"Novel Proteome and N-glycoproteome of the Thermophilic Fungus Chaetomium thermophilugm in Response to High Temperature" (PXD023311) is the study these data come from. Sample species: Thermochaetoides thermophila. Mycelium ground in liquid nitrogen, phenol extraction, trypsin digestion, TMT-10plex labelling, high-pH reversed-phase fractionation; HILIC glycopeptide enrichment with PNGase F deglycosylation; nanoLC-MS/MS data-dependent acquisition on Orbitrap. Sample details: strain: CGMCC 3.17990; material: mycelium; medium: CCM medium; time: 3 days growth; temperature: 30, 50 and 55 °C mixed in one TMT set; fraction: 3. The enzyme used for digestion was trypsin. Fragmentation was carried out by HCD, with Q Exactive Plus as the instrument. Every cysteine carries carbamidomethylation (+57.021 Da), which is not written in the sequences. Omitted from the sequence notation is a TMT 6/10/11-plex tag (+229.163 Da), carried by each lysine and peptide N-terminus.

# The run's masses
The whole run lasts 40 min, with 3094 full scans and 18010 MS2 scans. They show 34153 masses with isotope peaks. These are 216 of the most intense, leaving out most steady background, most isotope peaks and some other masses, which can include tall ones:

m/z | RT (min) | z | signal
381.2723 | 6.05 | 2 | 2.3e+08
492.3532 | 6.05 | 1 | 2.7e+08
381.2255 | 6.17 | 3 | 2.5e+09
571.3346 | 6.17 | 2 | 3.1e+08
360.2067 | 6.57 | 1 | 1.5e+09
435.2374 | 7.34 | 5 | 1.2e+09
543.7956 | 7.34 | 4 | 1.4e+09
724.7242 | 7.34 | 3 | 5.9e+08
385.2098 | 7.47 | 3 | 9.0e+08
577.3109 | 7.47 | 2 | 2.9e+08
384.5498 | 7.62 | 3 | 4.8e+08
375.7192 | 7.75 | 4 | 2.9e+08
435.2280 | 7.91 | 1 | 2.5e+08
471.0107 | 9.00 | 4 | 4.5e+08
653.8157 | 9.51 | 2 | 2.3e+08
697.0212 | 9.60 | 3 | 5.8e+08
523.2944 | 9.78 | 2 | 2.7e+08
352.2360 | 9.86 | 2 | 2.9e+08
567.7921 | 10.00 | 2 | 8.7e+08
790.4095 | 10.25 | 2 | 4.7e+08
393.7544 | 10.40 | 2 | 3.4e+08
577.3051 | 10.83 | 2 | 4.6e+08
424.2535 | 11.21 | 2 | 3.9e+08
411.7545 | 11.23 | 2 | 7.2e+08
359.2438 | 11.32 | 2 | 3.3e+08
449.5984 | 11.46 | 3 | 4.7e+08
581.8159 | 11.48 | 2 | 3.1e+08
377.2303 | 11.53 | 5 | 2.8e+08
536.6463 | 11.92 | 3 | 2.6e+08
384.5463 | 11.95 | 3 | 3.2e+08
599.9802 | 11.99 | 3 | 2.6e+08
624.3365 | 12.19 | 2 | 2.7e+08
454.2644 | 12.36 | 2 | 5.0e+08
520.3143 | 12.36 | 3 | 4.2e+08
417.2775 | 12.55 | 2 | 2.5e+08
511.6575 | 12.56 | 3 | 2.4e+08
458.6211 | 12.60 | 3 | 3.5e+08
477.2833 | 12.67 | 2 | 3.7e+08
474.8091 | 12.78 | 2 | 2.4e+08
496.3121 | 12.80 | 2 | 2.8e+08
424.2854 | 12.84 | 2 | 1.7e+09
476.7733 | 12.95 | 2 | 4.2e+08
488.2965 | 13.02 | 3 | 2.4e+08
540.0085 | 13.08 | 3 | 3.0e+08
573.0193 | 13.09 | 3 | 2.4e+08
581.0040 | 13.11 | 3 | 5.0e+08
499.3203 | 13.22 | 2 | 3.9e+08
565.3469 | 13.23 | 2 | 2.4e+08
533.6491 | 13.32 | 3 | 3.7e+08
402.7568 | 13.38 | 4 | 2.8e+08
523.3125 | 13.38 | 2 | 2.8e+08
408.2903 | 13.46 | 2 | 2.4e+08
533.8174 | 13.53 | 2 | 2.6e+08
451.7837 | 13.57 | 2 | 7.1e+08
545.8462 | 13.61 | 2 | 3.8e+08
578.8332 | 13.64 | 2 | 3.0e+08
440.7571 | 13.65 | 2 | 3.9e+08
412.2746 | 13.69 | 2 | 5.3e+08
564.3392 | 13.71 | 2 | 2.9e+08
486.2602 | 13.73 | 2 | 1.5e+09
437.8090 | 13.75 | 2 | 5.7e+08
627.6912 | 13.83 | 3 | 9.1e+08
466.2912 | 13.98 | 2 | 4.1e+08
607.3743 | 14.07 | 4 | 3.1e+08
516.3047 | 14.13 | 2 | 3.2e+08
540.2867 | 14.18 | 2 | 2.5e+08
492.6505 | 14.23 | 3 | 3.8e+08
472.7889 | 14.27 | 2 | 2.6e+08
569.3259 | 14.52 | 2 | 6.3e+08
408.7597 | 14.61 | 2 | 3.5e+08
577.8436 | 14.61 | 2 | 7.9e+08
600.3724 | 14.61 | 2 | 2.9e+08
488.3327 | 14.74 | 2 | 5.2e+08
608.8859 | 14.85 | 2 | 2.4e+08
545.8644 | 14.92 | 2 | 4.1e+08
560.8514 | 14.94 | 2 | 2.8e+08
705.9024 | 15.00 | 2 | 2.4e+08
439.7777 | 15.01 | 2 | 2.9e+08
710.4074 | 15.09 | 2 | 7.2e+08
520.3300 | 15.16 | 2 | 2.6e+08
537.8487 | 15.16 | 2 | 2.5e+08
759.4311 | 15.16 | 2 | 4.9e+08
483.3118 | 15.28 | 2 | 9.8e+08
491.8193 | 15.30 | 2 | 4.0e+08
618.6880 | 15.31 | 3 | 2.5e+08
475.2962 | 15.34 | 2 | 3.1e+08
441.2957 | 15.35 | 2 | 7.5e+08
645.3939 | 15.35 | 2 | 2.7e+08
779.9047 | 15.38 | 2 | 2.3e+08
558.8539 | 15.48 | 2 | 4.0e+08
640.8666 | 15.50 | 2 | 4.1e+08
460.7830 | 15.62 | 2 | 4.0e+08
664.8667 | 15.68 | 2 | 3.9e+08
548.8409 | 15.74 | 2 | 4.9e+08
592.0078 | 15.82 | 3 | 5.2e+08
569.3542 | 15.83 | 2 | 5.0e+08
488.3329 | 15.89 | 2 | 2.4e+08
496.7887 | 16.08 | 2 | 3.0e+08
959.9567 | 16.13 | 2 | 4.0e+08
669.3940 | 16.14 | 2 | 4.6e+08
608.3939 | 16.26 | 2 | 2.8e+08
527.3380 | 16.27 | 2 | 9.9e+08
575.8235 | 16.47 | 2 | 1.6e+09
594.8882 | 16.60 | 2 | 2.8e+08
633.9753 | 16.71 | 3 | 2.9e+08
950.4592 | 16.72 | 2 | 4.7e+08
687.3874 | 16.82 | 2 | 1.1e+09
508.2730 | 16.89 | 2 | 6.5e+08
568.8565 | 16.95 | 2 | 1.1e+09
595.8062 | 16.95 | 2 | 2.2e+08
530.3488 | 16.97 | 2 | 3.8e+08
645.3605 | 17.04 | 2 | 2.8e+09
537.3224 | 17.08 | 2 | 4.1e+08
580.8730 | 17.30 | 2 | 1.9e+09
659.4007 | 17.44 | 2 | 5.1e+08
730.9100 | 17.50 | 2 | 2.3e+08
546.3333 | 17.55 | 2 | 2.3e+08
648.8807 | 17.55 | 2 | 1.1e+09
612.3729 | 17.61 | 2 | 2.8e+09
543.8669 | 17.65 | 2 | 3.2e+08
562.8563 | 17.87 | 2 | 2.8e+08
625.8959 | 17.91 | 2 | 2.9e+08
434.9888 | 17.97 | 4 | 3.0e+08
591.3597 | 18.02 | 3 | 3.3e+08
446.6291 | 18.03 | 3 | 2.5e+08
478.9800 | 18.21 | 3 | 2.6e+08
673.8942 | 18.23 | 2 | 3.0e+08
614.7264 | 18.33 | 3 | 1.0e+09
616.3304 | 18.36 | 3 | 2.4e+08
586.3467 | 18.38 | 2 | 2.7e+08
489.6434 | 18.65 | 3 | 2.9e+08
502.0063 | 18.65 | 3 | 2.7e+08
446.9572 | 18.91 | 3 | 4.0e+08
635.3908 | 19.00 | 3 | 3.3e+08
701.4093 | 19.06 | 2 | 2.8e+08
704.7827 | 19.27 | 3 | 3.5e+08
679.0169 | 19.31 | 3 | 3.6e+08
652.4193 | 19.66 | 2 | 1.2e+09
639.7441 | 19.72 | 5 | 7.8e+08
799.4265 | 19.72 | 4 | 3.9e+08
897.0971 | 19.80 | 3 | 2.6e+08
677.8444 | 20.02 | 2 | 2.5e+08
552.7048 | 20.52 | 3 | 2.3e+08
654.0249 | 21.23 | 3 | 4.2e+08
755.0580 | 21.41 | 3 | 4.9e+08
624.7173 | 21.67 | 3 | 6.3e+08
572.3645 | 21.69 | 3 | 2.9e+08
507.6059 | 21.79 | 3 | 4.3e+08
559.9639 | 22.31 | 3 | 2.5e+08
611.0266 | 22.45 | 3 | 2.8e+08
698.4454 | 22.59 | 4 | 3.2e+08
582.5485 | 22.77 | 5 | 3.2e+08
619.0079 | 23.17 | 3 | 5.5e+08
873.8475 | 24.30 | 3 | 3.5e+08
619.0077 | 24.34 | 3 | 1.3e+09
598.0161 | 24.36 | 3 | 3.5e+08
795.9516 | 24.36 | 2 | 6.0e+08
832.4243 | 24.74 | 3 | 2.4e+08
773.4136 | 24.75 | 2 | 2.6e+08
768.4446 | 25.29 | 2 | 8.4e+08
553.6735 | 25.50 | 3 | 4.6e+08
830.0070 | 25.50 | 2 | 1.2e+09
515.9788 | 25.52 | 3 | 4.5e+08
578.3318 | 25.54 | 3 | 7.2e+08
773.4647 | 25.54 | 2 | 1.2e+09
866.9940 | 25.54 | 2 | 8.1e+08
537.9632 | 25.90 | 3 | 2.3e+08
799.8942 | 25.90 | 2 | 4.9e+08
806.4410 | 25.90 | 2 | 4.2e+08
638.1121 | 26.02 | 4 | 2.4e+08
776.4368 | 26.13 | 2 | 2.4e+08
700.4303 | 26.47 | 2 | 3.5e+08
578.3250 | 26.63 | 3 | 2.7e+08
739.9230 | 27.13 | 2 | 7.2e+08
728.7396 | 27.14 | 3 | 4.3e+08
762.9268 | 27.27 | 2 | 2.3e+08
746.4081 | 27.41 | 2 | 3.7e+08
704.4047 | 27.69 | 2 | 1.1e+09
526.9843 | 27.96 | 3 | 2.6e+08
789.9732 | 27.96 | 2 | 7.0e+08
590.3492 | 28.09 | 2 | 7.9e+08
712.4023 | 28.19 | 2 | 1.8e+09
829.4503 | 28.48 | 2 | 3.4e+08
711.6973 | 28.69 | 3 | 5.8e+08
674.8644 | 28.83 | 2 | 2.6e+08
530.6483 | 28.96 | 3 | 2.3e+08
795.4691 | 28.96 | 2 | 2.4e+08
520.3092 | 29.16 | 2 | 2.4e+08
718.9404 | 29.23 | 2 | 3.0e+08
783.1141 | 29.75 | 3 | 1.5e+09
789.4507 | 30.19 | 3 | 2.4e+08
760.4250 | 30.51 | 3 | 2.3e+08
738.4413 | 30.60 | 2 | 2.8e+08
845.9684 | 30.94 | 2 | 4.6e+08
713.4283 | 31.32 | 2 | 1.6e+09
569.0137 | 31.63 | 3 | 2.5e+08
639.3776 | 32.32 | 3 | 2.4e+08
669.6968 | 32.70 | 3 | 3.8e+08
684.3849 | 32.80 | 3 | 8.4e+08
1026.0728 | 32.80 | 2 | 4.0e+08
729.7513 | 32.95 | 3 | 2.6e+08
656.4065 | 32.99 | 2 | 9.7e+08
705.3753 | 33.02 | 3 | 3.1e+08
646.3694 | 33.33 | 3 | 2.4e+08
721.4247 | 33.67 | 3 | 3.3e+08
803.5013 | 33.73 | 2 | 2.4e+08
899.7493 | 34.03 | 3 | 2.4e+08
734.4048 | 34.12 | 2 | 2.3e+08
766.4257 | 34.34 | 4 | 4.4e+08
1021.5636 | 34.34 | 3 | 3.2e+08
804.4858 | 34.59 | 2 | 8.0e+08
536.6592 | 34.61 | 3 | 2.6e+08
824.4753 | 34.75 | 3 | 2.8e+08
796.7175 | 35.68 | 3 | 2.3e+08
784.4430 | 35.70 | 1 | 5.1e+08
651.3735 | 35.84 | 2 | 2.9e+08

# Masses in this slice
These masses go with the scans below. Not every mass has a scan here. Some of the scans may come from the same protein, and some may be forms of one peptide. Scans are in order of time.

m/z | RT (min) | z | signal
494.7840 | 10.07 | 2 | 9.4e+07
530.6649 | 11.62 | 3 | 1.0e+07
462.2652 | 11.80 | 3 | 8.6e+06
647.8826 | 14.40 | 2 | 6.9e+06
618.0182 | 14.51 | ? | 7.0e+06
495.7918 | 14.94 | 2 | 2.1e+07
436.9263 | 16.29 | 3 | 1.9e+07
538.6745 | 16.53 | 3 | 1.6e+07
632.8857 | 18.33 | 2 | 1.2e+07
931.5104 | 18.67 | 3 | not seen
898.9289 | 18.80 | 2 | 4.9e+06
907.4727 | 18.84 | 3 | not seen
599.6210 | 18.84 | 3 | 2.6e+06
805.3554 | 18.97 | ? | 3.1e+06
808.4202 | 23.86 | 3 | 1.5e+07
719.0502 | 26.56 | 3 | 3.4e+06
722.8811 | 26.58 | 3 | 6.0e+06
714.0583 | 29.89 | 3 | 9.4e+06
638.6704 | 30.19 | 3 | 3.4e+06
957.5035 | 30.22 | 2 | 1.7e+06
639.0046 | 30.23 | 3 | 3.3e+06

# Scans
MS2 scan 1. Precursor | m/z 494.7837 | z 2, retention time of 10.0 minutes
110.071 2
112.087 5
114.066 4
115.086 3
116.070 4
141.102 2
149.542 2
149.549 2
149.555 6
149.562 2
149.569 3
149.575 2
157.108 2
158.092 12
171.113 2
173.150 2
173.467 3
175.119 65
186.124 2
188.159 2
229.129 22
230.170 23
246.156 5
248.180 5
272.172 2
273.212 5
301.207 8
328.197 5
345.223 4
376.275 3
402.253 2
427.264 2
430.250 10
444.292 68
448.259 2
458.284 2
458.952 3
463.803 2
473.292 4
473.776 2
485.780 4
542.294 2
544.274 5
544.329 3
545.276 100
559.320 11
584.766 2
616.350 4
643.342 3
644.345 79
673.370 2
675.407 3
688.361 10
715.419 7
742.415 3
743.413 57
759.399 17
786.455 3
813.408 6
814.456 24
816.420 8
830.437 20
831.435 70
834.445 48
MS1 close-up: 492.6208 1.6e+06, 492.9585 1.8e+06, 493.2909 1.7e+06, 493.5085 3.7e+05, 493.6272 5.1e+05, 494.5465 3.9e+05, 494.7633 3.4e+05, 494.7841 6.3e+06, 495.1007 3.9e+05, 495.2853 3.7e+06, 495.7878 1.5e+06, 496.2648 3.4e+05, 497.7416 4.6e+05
Peptide: AEDVVAR, confident
Peak labels:
* 175.12 = y1
* 246.16 = y2
* 345.22 = y3
* 444.29 = y4
* 559.32 = y5
* 688.36 = y6
* 301.21 = b1
* 430.25 = b2
* 545.28 = b3
* 644.35 = b4
* 743.41 = b5
* 814.46 = b6
* 157.11 = y1-H2O
* 158.09 = y1-NH3
* 229.13 = y2-NH3
* 328.20 = y3-NH3
* 427.26 = y4-NH3
* 542.29 = y5-NH3
* 273.21 = a1
* 402.25 = a2
* 616.35 = a4
* 715.42 = a5
* 786.46 = a6
* 485.78 = prec-H2O++
* 171.11 = internal-VA
* 112.09 = Imm-R-NH3
* 230.17 = intact tag

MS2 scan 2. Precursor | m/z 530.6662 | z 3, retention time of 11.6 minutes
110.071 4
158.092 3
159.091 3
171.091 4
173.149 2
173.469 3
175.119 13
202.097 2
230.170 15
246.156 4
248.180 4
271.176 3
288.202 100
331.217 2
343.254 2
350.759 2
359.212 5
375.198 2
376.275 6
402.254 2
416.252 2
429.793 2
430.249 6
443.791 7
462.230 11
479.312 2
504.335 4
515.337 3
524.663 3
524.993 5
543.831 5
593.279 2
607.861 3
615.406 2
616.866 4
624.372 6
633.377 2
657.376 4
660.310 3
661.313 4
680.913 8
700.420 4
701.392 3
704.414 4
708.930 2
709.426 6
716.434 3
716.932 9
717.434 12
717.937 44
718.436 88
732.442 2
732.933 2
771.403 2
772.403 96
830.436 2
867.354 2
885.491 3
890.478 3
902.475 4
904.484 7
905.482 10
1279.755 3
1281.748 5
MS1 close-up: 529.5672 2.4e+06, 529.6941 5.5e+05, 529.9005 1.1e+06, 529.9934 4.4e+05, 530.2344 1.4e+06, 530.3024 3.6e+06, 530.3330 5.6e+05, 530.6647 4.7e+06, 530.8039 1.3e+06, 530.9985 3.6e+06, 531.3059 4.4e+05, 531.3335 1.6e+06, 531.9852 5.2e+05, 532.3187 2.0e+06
Peptide: LKGEAEQK, fairly confident
Peak labels:
* 376.28 = y1
* 504.34 = y2
* 633.38 = y3
* 704.41 = y4
* 890.48 = y6
* 624.37 = y7++
* 343.25 = b1
* 350.76 = b2++
* 443.79 = b4++
* 479.31 = b5++
* 543.83 = b6++
* 607.86 = b7++
* 524.66 = prec-H2O+++
* 524.99 = prec-NH3+++
* 230.17 = intact tag

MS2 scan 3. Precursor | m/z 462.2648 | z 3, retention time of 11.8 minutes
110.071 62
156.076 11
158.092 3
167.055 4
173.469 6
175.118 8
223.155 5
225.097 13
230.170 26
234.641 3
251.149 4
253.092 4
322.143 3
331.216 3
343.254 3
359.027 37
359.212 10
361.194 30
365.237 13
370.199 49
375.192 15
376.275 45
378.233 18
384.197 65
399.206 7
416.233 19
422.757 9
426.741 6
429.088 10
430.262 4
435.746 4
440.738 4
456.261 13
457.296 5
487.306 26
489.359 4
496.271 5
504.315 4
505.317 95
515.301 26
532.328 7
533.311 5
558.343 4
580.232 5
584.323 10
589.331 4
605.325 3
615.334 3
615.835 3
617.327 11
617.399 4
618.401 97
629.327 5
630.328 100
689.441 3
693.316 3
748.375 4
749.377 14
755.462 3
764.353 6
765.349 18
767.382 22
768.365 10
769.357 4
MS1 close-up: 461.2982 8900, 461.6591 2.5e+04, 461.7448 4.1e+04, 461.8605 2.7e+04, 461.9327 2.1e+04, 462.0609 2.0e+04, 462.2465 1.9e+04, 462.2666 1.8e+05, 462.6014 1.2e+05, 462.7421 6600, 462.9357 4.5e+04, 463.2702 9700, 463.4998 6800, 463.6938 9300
Peptide: EGVN(deam)HLEK, confident
Peak labels:
* 376.28 = y1
* 505.32 = y2
* 618.40 = y3
* 755.46 = y4
* 378.23 = y4++
* 435.75 = y5++
* 359.21 = b1
* 416.23 = b2
* 515.30 = b3
* 630.33 = b4
* 767.38 = b5
* 384.20 = b5++
* 440.74 = b6++
* 426.74 = y5-H2O++
* 749.38 = b5-H2O
* 375.19 = b5-H2O++
* 331.22 = a1
* 487.31 = a3
* 456.26 = prec-H2O+++
* 223.16 = internal-HL-CO
* 225.10 = internal-N(deam)H-CO
* 251.15 = internal-HL
* 253.09 = internal-N(deam)H
* 110.07 = Imm-H
* 230.17 = intact tag

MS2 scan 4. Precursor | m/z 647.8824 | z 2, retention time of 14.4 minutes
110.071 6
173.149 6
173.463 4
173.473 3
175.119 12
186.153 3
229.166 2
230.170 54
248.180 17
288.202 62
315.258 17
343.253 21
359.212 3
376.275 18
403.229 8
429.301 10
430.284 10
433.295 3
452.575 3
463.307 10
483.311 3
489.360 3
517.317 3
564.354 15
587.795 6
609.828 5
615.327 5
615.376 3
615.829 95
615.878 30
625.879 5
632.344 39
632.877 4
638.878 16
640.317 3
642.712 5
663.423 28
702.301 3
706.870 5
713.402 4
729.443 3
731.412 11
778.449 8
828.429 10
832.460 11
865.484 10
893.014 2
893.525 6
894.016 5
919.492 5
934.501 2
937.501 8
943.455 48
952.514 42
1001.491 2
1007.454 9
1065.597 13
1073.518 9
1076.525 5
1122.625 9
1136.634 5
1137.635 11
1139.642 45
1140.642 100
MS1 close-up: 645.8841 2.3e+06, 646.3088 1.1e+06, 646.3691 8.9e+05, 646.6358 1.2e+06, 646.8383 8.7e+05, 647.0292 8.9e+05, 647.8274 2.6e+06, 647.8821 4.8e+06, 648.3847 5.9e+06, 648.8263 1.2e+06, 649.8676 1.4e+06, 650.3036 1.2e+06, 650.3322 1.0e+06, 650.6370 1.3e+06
Peptide: ISSDVTSK, confident
Peak labels:
* 376.28 = y1
* 463.31 = y2
* 564.35 = y3
* 663.42 = y4
* 778.45 = y5
* 865.48 = y6
* 952.51 = y7
* 343.25 = b1
* 430.28 = b2
* 517.32 = b3
* 632.34 = b4
* 731.41 = b5
* 832.46 = b6
* 919.49 = b7
* 934.50 = y7-H2O
* 713.40 = b5-H2O
* 315.26 = a1
* 638.88 = prec-H2O++
* 230.17 = intact tag

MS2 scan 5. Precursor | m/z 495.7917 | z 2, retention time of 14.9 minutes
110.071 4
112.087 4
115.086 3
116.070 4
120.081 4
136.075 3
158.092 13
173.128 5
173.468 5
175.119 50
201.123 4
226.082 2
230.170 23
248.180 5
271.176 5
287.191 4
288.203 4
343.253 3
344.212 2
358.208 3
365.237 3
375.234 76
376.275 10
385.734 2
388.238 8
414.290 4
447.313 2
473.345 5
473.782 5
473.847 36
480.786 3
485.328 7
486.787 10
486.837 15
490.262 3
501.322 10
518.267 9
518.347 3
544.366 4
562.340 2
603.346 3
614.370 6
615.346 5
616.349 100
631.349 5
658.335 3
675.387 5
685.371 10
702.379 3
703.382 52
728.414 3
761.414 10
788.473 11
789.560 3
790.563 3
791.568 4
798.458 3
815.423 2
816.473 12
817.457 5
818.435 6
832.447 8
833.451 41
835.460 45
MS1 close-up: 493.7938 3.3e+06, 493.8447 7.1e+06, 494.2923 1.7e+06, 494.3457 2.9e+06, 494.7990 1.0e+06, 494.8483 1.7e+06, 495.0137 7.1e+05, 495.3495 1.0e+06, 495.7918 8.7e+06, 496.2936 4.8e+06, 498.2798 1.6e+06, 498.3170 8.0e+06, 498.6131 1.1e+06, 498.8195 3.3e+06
Peptide: GTLDSLR, confident
Peak labels:
* 175.12 = y1
* 288.20 = y2
* 375.23 = y3
* 490.26 = y4
* 603.35 = y5
* 287.19 = b1
* 388.24 = b2
* 501.32 = b3
* 616.35 = b4
* 703.38 = b5
* 816.47 = b6
* 158.09 = y1-NH3
* 271.18 = y2-NH3
* 358.21 = y3-NH3
* 685.37 = b5-H2O
* 798.46 = b6-H2O
* 675.39 = a5
* 788.47 = a6
* 486.79 = prec-H2O++
* 173.13 = internal-SL-CO
* 201.12 = internal-SL
* 112.09 = Imm-R-NH3
* 230.17 = intact tag

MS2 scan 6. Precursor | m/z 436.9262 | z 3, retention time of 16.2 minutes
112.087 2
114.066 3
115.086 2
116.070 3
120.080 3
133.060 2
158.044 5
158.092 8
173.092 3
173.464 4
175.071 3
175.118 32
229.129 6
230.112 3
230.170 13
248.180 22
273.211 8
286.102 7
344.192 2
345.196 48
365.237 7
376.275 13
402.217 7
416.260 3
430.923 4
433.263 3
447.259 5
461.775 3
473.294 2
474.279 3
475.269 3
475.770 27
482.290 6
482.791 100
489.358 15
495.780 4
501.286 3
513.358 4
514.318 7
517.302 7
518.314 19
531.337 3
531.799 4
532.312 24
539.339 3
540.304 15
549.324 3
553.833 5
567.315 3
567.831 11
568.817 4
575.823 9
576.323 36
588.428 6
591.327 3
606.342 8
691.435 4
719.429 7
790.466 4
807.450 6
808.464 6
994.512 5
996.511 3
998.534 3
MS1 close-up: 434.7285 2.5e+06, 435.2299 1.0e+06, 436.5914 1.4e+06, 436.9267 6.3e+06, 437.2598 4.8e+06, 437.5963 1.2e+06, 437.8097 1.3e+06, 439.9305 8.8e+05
Peptide: no peptide assigned

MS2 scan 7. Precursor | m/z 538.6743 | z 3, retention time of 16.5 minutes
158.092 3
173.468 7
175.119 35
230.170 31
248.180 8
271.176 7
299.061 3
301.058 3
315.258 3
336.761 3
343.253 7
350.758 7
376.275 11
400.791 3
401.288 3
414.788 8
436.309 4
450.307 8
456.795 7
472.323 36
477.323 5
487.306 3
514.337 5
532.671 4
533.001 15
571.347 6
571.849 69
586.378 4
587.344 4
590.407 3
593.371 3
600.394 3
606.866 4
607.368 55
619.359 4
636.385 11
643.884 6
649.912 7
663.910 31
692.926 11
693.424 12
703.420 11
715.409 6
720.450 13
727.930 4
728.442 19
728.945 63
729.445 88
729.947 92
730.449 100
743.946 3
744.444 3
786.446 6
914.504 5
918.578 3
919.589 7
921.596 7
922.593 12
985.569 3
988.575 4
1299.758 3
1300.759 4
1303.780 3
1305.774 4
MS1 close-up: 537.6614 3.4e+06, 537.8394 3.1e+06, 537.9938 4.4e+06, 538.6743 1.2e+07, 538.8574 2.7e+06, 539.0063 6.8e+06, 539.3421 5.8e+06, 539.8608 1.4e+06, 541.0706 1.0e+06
Peptide: LKQAQDAIIR, confident
Peak labels:
* 175.12 = y1
* 401.29 = y3
* 472.32 = y4
* 715.41 = y6
* 786.45 = y7
* 914.50 = y8
* 636.39 = y9++
* 343.25 = b1
* 350.76 = b2++
* 414.79 = b3++
* 450.31 = b4++
* 514.34 = b5++
* 571.85 = b6++
* 607.37 = b7++
* 663.91 = b8++
* 720.45 = b9++
* 158.09 = y1-NH3
* 271.18 = y2-NH3
* 315.26 = a1
* 532.67 = prec-H2O+++
* 533.00 = prec-NH3+++
* 230.17 = intact tag

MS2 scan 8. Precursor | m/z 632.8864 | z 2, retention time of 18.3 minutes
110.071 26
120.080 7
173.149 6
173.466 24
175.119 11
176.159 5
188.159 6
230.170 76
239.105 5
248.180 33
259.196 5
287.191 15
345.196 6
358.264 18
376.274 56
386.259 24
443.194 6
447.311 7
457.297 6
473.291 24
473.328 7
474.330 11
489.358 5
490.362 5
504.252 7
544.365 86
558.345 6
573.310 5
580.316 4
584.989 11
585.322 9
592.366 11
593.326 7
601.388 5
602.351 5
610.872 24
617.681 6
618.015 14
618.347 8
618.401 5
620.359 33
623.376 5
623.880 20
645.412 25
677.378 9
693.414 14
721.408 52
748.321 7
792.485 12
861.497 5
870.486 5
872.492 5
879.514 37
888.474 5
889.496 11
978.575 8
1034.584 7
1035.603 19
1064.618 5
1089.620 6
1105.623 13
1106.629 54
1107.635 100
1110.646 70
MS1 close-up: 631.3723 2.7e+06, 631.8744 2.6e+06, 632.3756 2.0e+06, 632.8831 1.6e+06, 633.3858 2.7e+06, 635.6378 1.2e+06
Peptide: GVSFTPAK, confident
Peak labels:
* 376.27 = y1
* 447.31 = y2
* 544.37 = y3
* 645.41 = y4
* 792.49 = y5
* 879.51 = y6
* 978.58 = y7
* 287.19 = b1
* 386.26 = b2
* 473.29 = b3
* 620.36 = b4
* 721.41 = b5
* 889.50 = b7
* 861.50 = y6-H2O
* 602.35 = b4-H2O
* 259.20 = a1
* 358.26 = a2
* 592.37 = a4
* 693.41 = a5
* 623.88 = prec-H2O++
* 120.08 = Imm-F
* 230.17 = intact tag

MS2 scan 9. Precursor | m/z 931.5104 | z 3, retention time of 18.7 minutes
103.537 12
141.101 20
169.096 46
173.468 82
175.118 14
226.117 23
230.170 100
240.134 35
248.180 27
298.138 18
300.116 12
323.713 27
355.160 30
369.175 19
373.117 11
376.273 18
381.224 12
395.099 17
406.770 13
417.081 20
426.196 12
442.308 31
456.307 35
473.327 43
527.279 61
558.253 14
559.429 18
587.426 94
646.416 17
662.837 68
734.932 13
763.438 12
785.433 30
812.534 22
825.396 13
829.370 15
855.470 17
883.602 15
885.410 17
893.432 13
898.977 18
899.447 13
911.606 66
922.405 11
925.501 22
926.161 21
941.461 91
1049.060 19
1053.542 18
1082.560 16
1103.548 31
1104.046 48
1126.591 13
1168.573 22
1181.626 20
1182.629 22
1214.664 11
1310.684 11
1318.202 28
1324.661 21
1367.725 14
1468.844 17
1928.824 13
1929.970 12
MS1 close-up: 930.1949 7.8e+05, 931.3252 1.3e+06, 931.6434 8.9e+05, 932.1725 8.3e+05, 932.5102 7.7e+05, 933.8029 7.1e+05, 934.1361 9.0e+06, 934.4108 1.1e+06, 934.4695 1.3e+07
Peptide: KPQVPPTFDGVDYEDNKR, confident
Peak labels:
* 175.12 = y1
* 646.42 = y3
* 323.71 = y3++
* 381.22 = y4++
* 1053.54 = y6
* 527.28 = y6++
* 1168.57 = y7
* 1324.66 = y9
* 662.84 = y9++
* 941.46 = y14++
* 1103.55 = y17++
* 587.43 = b1
* 812.53 = b3
* 406.77 = b3++
* 911.61 = b4
* 456.31 = b4++
* 1468.84 = b9
* 734.93 = b9++
* 763.44 = b10++
* 559.43 = a1
* 883.60 = a4
* 925.50 = prec-H2O+++
* 226.12 = internal-PQ
* 558.25 = internal-PPTFD
* 230.17 = intact tag
* 1104.05 = y17++ iso1

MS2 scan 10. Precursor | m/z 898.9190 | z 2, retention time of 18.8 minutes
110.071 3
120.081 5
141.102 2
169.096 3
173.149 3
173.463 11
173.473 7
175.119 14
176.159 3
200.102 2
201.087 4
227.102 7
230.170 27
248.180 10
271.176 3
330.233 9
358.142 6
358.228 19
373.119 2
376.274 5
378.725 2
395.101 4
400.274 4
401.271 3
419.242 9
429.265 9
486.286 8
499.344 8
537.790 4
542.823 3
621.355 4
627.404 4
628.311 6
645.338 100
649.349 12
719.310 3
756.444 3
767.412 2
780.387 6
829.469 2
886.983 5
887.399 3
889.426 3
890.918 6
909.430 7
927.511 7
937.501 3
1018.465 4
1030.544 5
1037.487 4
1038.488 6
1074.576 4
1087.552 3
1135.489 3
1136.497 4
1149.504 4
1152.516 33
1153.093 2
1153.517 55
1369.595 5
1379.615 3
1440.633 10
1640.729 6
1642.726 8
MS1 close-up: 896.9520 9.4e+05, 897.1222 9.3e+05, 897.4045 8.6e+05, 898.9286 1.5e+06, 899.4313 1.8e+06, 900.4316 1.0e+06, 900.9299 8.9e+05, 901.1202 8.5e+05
Peptide: QAGYMEQDPEMIR, fairly confident
Peak labels:
* 175.12 = y1
* 419.24 = y3
* 645.34 = y5
* 358.23 = b1
* 429.27 = b2
* 486.29 = b3
* 649.35 = b4
* 780.39 = b5
* 909.43 = b6
* 1037.49 = b7
* 1152.52 = b8
* 271.18 = y2-NH3
* 628.31 = y5-NH3
* 1135.49 = b8-NH3
* 330.23 = a1
* 401.27 = a2
* 621.36 = a4
* 227.10 = internal-PE
* 358.14 = internal-PEM
* 230.17 = intact tag

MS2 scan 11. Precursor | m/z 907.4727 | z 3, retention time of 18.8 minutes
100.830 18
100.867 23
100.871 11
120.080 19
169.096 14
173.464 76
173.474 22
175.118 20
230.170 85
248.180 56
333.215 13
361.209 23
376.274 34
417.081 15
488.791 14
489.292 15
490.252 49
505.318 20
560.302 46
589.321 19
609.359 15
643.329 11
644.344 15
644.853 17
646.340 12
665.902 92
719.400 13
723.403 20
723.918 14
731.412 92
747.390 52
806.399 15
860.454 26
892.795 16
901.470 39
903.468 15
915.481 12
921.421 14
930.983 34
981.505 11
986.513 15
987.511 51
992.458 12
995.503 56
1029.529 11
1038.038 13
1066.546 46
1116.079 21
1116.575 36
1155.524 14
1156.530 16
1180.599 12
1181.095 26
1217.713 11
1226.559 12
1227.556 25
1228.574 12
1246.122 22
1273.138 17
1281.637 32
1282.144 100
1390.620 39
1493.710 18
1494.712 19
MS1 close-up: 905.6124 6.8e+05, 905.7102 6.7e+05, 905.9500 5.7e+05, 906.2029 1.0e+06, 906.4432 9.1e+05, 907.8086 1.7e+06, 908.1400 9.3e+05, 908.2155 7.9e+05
Peptide: MEVGTPAACEDIKEPEEK, confident
Peak labels:
* 376.27 = y1
* 505.32 = y2
* 731.41 = y4
* 860.45 = y5
* 1217.71 = y6
* 609.36 = y6++
* 665.90 = y7++
* 903.47 = y11++
* 987.51 = y13++
* 1038.04 = y14++
* 1066.55 = y15++
* 1116.08 = y16++
* 1180.60 = y17++
* 361.21 = b1
* 490.25 = b2
* 589.32 = b3
* 646.34 = b4
* 747.39 = b5
* 915.48 = b7
* 986.51 = b8
* 1390.62 = b11
* 930.98 = b13++
* 995.50 = b14++
* 1029.53 = y14-NH3++
* 333.22 = a1
* 901.47 = prec-H2O+++
* 169.10 = internal-PA
* 230.17 = intact tag
* 1116.58 = y16++ iso1
* 1181.10 = y17++ iso1

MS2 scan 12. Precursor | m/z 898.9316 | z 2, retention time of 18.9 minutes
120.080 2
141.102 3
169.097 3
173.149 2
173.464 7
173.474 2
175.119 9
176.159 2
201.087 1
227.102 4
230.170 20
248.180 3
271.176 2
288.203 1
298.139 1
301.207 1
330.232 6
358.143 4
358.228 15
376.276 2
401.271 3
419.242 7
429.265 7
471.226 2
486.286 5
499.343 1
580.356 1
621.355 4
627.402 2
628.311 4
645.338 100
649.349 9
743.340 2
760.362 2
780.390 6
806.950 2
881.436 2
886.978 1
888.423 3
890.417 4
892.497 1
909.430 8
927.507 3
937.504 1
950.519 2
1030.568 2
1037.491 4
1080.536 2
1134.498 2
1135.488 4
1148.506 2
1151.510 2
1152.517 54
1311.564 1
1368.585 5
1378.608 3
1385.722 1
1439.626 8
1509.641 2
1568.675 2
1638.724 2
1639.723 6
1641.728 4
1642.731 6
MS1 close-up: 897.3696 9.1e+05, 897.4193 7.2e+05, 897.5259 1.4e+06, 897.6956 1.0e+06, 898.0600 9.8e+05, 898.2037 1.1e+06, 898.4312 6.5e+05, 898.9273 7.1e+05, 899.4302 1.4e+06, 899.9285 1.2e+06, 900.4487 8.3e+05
The same precursor as scan 10 and at about the same time. Shared peaks include that scan's b4, b5, b6, b7, b8, y1, y3 and y5.
Peptide: QAGYMEQDPEMIR, confident
Peak labels:
* 175.12 = y1
* 288.20 = y2
* 419.24 = y3
* 645.34 = y5
* 760.36 = y6
* 888.42 = y7
* 1148.51 = y9
* 1311.56 = y10
* 1368.59 = y11
* 1439.63 = y12
* 358.23 = b1
* 429.27 = b2
* 486.29 = b3
* 649.35 = b4
* 780.39 = b5
* 909.43 = b6
* 1037.49 = b7
* 1152.52 = b8
* 1378.61 = b10
* 1509.64 = b11
* 271.18 = y2-NH3
* 628.31 = y5-NH3
* 743.34 = y6-NH3
* 1134.50 = b8-H2O
* 1135.49 = b8-NH3
* 330.23 = a1
* 401.27 = a2
* 621.36 = a4
* 881.44 = a6
* 890.42 = prec-NH3++
* 227.10 = internal-PE
* 358.14 = internal-PEM
* 471.23 = internal-PEMI
* 230.17 = intact tag

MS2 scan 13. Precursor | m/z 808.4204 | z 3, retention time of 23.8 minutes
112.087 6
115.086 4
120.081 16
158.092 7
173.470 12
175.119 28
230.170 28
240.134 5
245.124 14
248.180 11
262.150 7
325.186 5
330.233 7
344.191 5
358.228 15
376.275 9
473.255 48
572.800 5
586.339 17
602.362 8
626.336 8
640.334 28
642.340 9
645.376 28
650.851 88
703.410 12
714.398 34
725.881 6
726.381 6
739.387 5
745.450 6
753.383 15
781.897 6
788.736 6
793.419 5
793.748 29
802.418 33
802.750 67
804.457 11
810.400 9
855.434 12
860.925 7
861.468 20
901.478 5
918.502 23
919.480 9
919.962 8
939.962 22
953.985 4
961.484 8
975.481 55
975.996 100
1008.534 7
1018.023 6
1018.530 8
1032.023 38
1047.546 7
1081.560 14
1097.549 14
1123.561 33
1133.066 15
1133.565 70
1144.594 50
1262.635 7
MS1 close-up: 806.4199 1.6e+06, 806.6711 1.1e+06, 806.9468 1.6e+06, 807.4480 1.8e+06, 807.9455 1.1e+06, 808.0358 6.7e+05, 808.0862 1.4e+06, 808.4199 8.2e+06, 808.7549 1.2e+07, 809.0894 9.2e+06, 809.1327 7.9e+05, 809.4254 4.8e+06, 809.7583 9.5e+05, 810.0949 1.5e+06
Peptide: QDLQFFDRPENTTGALVSR, confident
Peak labels:
* 175.12 = y1
* 262.15 = y2
* 602.36 = y6
* 703.41 = y7
* 804.46 = y8
* 918.50 = y9
* 1047.55 = y10
* 1144.59 = y11
* 572.80 = y11++
* 650.85 = y12++
* 781.90 = y14++
* 855.43 = y15++
* 976.00 = y17++
* 358.23 = b1
* 473.26 = b2
* 586.34 = b3
* 714.40 = b4
* 861.47 = b5
* 1008.53 = b6
* 1123.56 = b7
* 640.33 = b8++
* 753.38 = b10++
* 810.40 = b11++
* 860.93 = b12++
* 939.96 = b14++
* 975.48 = b15++
* 1032.02 = b16++
* 1081.56 = b17++
* 158.09 = y1-NH3
* 245.12 = y2-NH3
* 344.19 = y3-NH3
* 901.48 = y9-NH3
* 642.34 = y12-NH3++
* 1262.64 = b8-NH3
* 330.23 = a1
* 802.42 = prec-H2O+++
* 802.75 = prec-NH3+++
* 112.09 = Imm-R-NH3
* 120.08 = Imm-F
* 230.17 = intact tag

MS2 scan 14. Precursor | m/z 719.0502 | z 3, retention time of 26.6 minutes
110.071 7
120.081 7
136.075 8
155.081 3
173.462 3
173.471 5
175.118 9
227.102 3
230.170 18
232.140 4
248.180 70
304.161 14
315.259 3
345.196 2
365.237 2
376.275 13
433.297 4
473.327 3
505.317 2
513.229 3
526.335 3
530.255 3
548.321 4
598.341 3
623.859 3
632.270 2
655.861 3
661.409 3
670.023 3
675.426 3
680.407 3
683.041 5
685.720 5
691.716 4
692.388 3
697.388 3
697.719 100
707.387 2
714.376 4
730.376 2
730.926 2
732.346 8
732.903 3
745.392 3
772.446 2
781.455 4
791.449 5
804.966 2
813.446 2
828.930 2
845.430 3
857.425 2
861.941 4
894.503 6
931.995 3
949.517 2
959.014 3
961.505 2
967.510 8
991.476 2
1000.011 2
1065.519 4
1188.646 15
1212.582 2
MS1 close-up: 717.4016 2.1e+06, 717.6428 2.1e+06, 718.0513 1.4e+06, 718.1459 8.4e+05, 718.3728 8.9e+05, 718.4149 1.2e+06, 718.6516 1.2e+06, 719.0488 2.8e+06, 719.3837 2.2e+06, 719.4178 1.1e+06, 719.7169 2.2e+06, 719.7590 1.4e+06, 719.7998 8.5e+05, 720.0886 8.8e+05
Peptide: LM(ox)RPSLFGYITTPEER, fairly confident
Peak labels:
* 175.12 = y1
* 304.16 = y2
* 530.26 = y4
* 732.35 = y6
* 845.43 = y7
* 1065.52 = y9
* 1212.58 = y10
* 655.86 = b9++
* 813.45 = b12++
* 513.23 = y4-NH3
* 991.48 = y8-NH3
* 315.26 = a1
* 697.72 = prec-CH4SO+++
* 120.08 = Imm-F
* 136.08 = Imm-Y
* 230.17 = intact tag

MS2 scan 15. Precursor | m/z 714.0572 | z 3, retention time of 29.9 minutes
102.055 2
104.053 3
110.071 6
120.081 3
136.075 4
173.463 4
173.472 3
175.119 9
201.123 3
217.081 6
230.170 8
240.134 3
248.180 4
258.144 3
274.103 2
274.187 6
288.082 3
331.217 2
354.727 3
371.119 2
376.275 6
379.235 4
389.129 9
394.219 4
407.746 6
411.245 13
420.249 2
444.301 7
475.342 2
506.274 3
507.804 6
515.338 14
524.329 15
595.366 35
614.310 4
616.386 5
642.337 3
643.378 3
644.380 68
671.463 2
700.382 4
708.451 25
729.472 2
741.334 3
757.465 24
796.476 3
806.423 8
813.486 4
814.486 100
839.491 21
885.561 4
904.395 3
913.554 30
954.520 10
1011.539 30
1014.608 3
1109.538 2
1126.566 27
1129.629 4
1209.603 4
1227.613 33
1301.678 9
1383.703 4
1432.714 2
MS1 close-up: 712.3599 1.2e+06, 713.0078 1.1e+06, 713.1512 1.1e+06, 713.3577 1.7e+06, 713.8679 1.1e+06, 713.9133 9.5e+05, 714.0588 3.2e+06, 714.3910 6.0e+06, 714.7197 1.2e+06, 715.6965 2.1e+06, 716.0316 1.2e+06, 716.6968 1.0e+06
Peptide: TLAELGVTDGDMLALHVR, confident
Peak labels:
* 175.12 = y1
* 274.19 = y2
* 411.25 = y3
* 524.33 = y4
* 595.37 = y5
* 708.45 = y6
* 354.73 = y6++
* 839.49 = y7
* 420.25 = y7++
* 954.52 = y8
* 1011.54 = y9
* 506.27 = y9++
* 1126.57 = y10
* 1227.61 = y11
* 614.31 = y11++
* 1383.70 = y13
* 331.22 = b1
* 444.30 = b2
* 515.34 = b3
* 644.38 = b4
* 757.47 = b5
* 814.49 = b6
* 913.55 = b7
* 1014.61 = b8
* 1129.63 = b9
* 1301.68 = b11
* 1432.71 = b12
* 394.22 = y3-NH3
* 1109.54 = y10-NH3
* 1209.60 = y11-H2O
* 796.48 = b6-H2O
* 616.39 = a4
* 729.47 = a5
* 885.56 = a7
* 201.12 = internal-VT
* 217.08 = internal-TD
* 240.13 = internal-GVT-H2O
* 258.14 = internal-GVT
* 274.10 = internal-TDG
* 288.08 = internal-DGD
* 389.13 = internal-TDGD
* 102.06 = Imm-E
* 104.05 = Imm-M
* 110.07 = Imm-H
* 230.17 = intact tag

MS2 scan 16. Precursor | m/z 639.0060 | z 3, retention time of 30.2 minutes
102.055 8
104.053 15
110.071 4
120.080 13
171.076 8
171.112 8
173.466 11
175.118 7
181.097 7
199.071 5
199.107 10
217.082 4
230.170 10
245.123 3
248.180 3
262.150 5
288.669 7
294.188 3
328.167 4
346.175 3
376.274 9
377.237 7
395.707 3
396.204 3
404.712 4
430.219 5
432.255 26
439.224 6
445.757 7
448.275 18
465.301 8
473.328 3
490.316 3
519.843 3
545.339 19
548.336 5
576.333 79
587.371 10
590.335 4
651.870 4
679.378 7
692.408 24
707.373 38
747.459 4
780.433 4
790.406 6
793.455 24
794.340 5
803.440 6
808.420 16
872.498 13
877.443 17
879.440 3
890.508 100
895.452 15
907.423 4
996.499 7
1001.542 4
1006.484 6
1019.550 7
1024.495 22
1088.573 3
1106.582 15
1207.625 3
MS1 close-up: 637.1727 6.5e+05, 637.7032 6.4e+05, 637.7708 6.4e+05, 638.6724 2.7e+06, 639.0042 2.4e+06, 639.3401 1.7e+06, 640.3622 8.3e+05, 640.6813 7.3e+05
Peptide: FAQMTSEPTFLGISR picked at isotope +1, confident
Peak labels:
* 175.12 = y1
* 262.15 = y2
* 432.26 = y4
* 545.34 = y5
* 692.41 = y6
* 793.46 = y7
* 890.51 = y8
* 445.76 = y8++
* 1019.55 = y9
* 1106.58 = y10
* 1207.63 = y11
* 377.24 = b1
* 448.28 = b2
* 576.33 = b3
* 707.37 = b4
* 808.42 = b5
* 895.45 = b6
* 1024.50 = b7
* 245.12 = y2-NH3
* 872.50 = y8-H2O
* 1001.54 = y9-H2O
* 1088.57 = y10-H2O
* 790.41 = b5-H2O
* 877.44 = b6-H2O
* 1006.48 = b7-H2O
* 548.34 = a3
* 679.38 = a4
* 996.50 = a7
* 171.11 = internal-LG
* 181.10 = internal-PT-H2O
* 199.07 = internal-SE-H2O
* 199.11 = internal-PT
* 217.08 = internal-SE
* 328.17 = internal-PTF-H2O
* 346.18 = internal-PTF
* 102.06 = Imm-E
* 104.05 = Imm-M
* 120.08 = Imm-F
* 230.17 = intact tag

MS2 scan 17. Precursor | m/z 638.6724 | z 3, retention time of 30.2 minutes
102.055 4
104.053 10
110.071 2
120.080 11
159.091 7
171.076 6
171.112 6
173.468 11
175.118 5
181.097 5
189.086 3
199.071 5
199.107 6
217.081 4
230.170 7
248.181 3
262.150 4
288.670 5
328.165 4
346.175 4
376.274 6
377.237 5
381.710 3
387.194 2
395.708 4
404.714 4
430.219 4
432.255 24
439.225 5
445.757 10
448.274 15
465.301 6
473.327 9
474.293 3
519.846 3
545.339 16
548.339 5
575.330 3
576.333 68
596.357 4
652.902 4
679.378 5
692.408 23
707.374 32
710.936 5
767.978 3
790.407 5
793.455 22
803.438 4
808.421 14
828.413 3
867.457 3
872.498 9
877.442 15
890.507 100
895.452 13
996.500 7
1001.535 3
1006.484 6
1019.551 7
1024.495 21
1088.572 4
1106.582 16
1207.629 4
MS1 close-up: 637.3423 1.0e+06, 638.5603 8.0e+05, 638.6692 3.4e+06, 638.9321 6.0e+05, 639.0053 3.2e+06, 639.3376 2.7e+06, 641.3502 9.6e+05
Peptide: FAQMTSEPTFLGISR, confident
Peak labels:
* 175.12 = y1
* 262.15 = y2
* 432.26 = y4
* 545.34 = y5
* 692.41 = y6
* 793.46 = y7
* 890.51 = y8
* 445.76 = y8++
* 1019.55 = y9
* 1106.58 = y10
* 1207.63 = y11
* 377.24 = b1
* 448.27 = b2
* 576.33 = b3
* 707.37 = b4
* 808.42 = b5
* 895.45 = b6
* 1024.50 = b7
* 872.50 = y8-H2O
* 1001.54 = y9-H2O
* 1088.57 = y10-H2O
* 790.41 = b5-H2O
* 877.44 = b6-H2O
* 1006.48 = b7-H2O
* 548.34 = a3
* 679.38 = a4
* 867.46 = a6
* 996.50 = a7
* 171.08 = internal-TS-H2O
* 171.11 = internal-LG
* 181.10 = internal-PT-H2O
* 189.09 = internal-TS
* 199.07 = internal-SE-H2O
* 199.11 = internal-PT
* 217.08 = internal-SE
* 328.17 = internal-PTF-H2O
* 346.18 = internal-PTF
* 102.06 = Imm-E
* 104.05 = Imm-M
* 120.08 = Imm-F
* 230.17 = intact tag

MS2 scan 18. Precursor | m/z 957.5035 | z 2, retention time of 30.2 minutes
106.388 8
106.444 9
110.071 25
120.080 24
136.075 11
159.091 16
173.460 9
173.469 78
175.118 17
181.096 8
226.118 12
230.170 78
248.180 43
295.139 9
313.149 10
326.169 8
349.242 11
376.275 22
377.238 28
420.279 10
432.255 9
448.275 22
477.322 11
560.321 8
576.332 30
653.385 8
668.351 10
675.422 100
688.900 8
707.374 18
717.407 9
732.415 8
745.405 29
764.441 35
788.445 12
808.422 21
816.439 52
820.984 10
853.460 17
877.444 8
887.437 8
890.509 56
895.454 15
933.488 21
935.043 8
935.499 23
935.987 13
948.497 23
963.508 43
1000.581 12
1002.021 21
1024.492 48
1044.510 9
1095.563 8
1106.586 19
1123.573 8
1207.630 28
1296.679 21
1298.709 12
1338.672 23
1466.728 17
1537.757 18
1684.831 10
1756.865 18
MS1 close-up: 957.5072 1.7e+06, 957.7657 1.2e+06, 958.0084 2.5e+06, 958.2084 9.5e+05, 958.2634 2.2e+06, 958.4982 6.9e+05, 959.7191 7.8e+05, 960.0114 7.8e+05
The same neutral mass as scan 17, in a different charge state and at about the same time. Recurring here: scan 17's b5, b6, b7, y1, y4, y8, y10 and y11.
Peptide: FAQMTSEPTFLGISR, confident
Peak labels:
* 175.12 = y1
* 432.26 = y4
* 890.51 = y8
* 1106.59 = y10
* 1207.63 = y11
* 1338.67 = y12
* 1466.73 = y13
* 1537.76 = y14
* 377.24 = b1
* 448.28 = b2
* 576.33 = b3
* 707.37 = b4
* 808.42 = b5
* 895.45 = b6
* 1024.49 = b7
* 877.44 = b6-H2O
* 349.24 = a1
* 420.28 = a2
* 948.50 = prec-H2O++
* 120.08 = Imm-F
* 230.17 = intact tag

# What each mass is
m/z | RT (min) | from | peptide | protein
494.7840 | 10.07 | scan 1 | AEDVVAR | Probable quinone oxidoreductase (G0S805)
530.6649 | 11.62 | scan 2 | LKGEAEQK | Calcofluor white hypersensitive protein (G0SDA2)
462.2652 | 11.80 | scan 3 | EGVN(deam)HLEK | Uncharacterized protein (G0SEZ1)
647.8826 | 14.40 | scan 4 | ISSDVTSK | Calcofluor white hypersensitive protein (G0SDA2)
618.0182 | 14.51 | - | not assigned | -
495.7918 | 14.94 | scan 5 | GTLDSLR | Glucosidase 2 subunit beta (G0S9M2)
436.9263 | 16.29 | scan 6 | not assigned | -
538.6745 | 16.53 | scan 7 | LKQAQDAIIR | Uncharacterized protein (G0SEZ1)
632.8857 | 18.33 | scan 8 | GVSFTPAK | Oxidoreductase-like protein (G0S300)
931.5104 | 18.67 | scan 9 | KPQVPPTFDGVDYEDNKR | Uncharacterized protein (G0SEZ1)
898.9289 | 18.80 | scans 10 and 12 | QAGYMEQDPEMIR | DNA damage-inducible protein 1 (G0S8E8)
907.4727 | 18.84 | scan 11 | MEVGTPAACEDIKEPEEK | Glucosidase 2 subunit beta (G0S9M2)
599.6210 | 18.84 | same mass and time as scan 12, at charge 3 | QAGYMEQDPEMIR | DNA damage-inducible protein 1 (G0S8E8)
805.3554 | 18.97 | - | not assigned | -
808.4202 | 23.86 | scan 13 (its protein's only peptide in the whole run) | QDLQFFDRPENTTGALVSR | Uncharacterized protein (G0SG01) (rests on one peptide)
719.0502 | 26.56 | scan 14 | LM(ox)RPSLFGYITTPEER | Probable quinone oxidoreductase (G0S805)
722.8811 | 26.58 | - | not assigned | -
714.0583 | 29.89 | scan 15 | TLAELGVTDGDMLALHVR | DNA damage-inducible protein 1 (G0S8E8)
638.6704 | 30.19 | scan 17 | FAQMTSEPTFLGISR | Oxidoreductase-like protein (G0S300)
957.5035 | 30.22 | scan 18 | FAQMTSEPTFLGISR | Oxidoreductase-like protein (G0S300)
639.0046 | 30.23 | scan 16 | FAQMTSEPTFLGISR picked at isotope +1 | Oxidoreductase-like protein (G0S300)

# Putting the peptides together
- Scans 1 and 14: 2 peptides of Probable quinone oxidoreductase (CTHT_0037650, G0S805, Chaetomium thermophilum). These scans cover residues 210-216 and 276-291 of its 340 residues.
- Scans 2 and 4: 2 peptides of Calcofluor white hypersensitive protein (CTHT_0051050, G0SDA2, Chaetomium thermophilum). These scans cover residues 47-54 and 67-74 of its 133 residues.
- Scans 3, 7 and 9: 3 peptides of Uncharacterized protein (CTHT_0060200, G0SEZ1, Chaetomium thermophilum). These scans cover residues 13-40 and 63-70 of its 105 residues.
- Scans 5 and 11: 2 peptides of Glucosidase 2 subunit beta (CTHT_0046400, G0S9M2, Chaetomium thermophilum). These scans cover residues 363-369 and 540-557 of its 562 residues.
- Scans 8, 16, 17 and 18: 2 peptides of Oxidoreductase-like protein (CTHT_0019130, G0S300, Chaetomium thermophilum). These scans cover residues 1121-1135 and 1275-1282 of its 1393 residues.
- Scans 10, 12 and 15: 2 peptides of DNA damage-inducible protein 1 (CTHT_0029630, G0S8E8, Chaetomium thermophilum). These scans cover residues 155-172 and 188-200 of its 507 residues.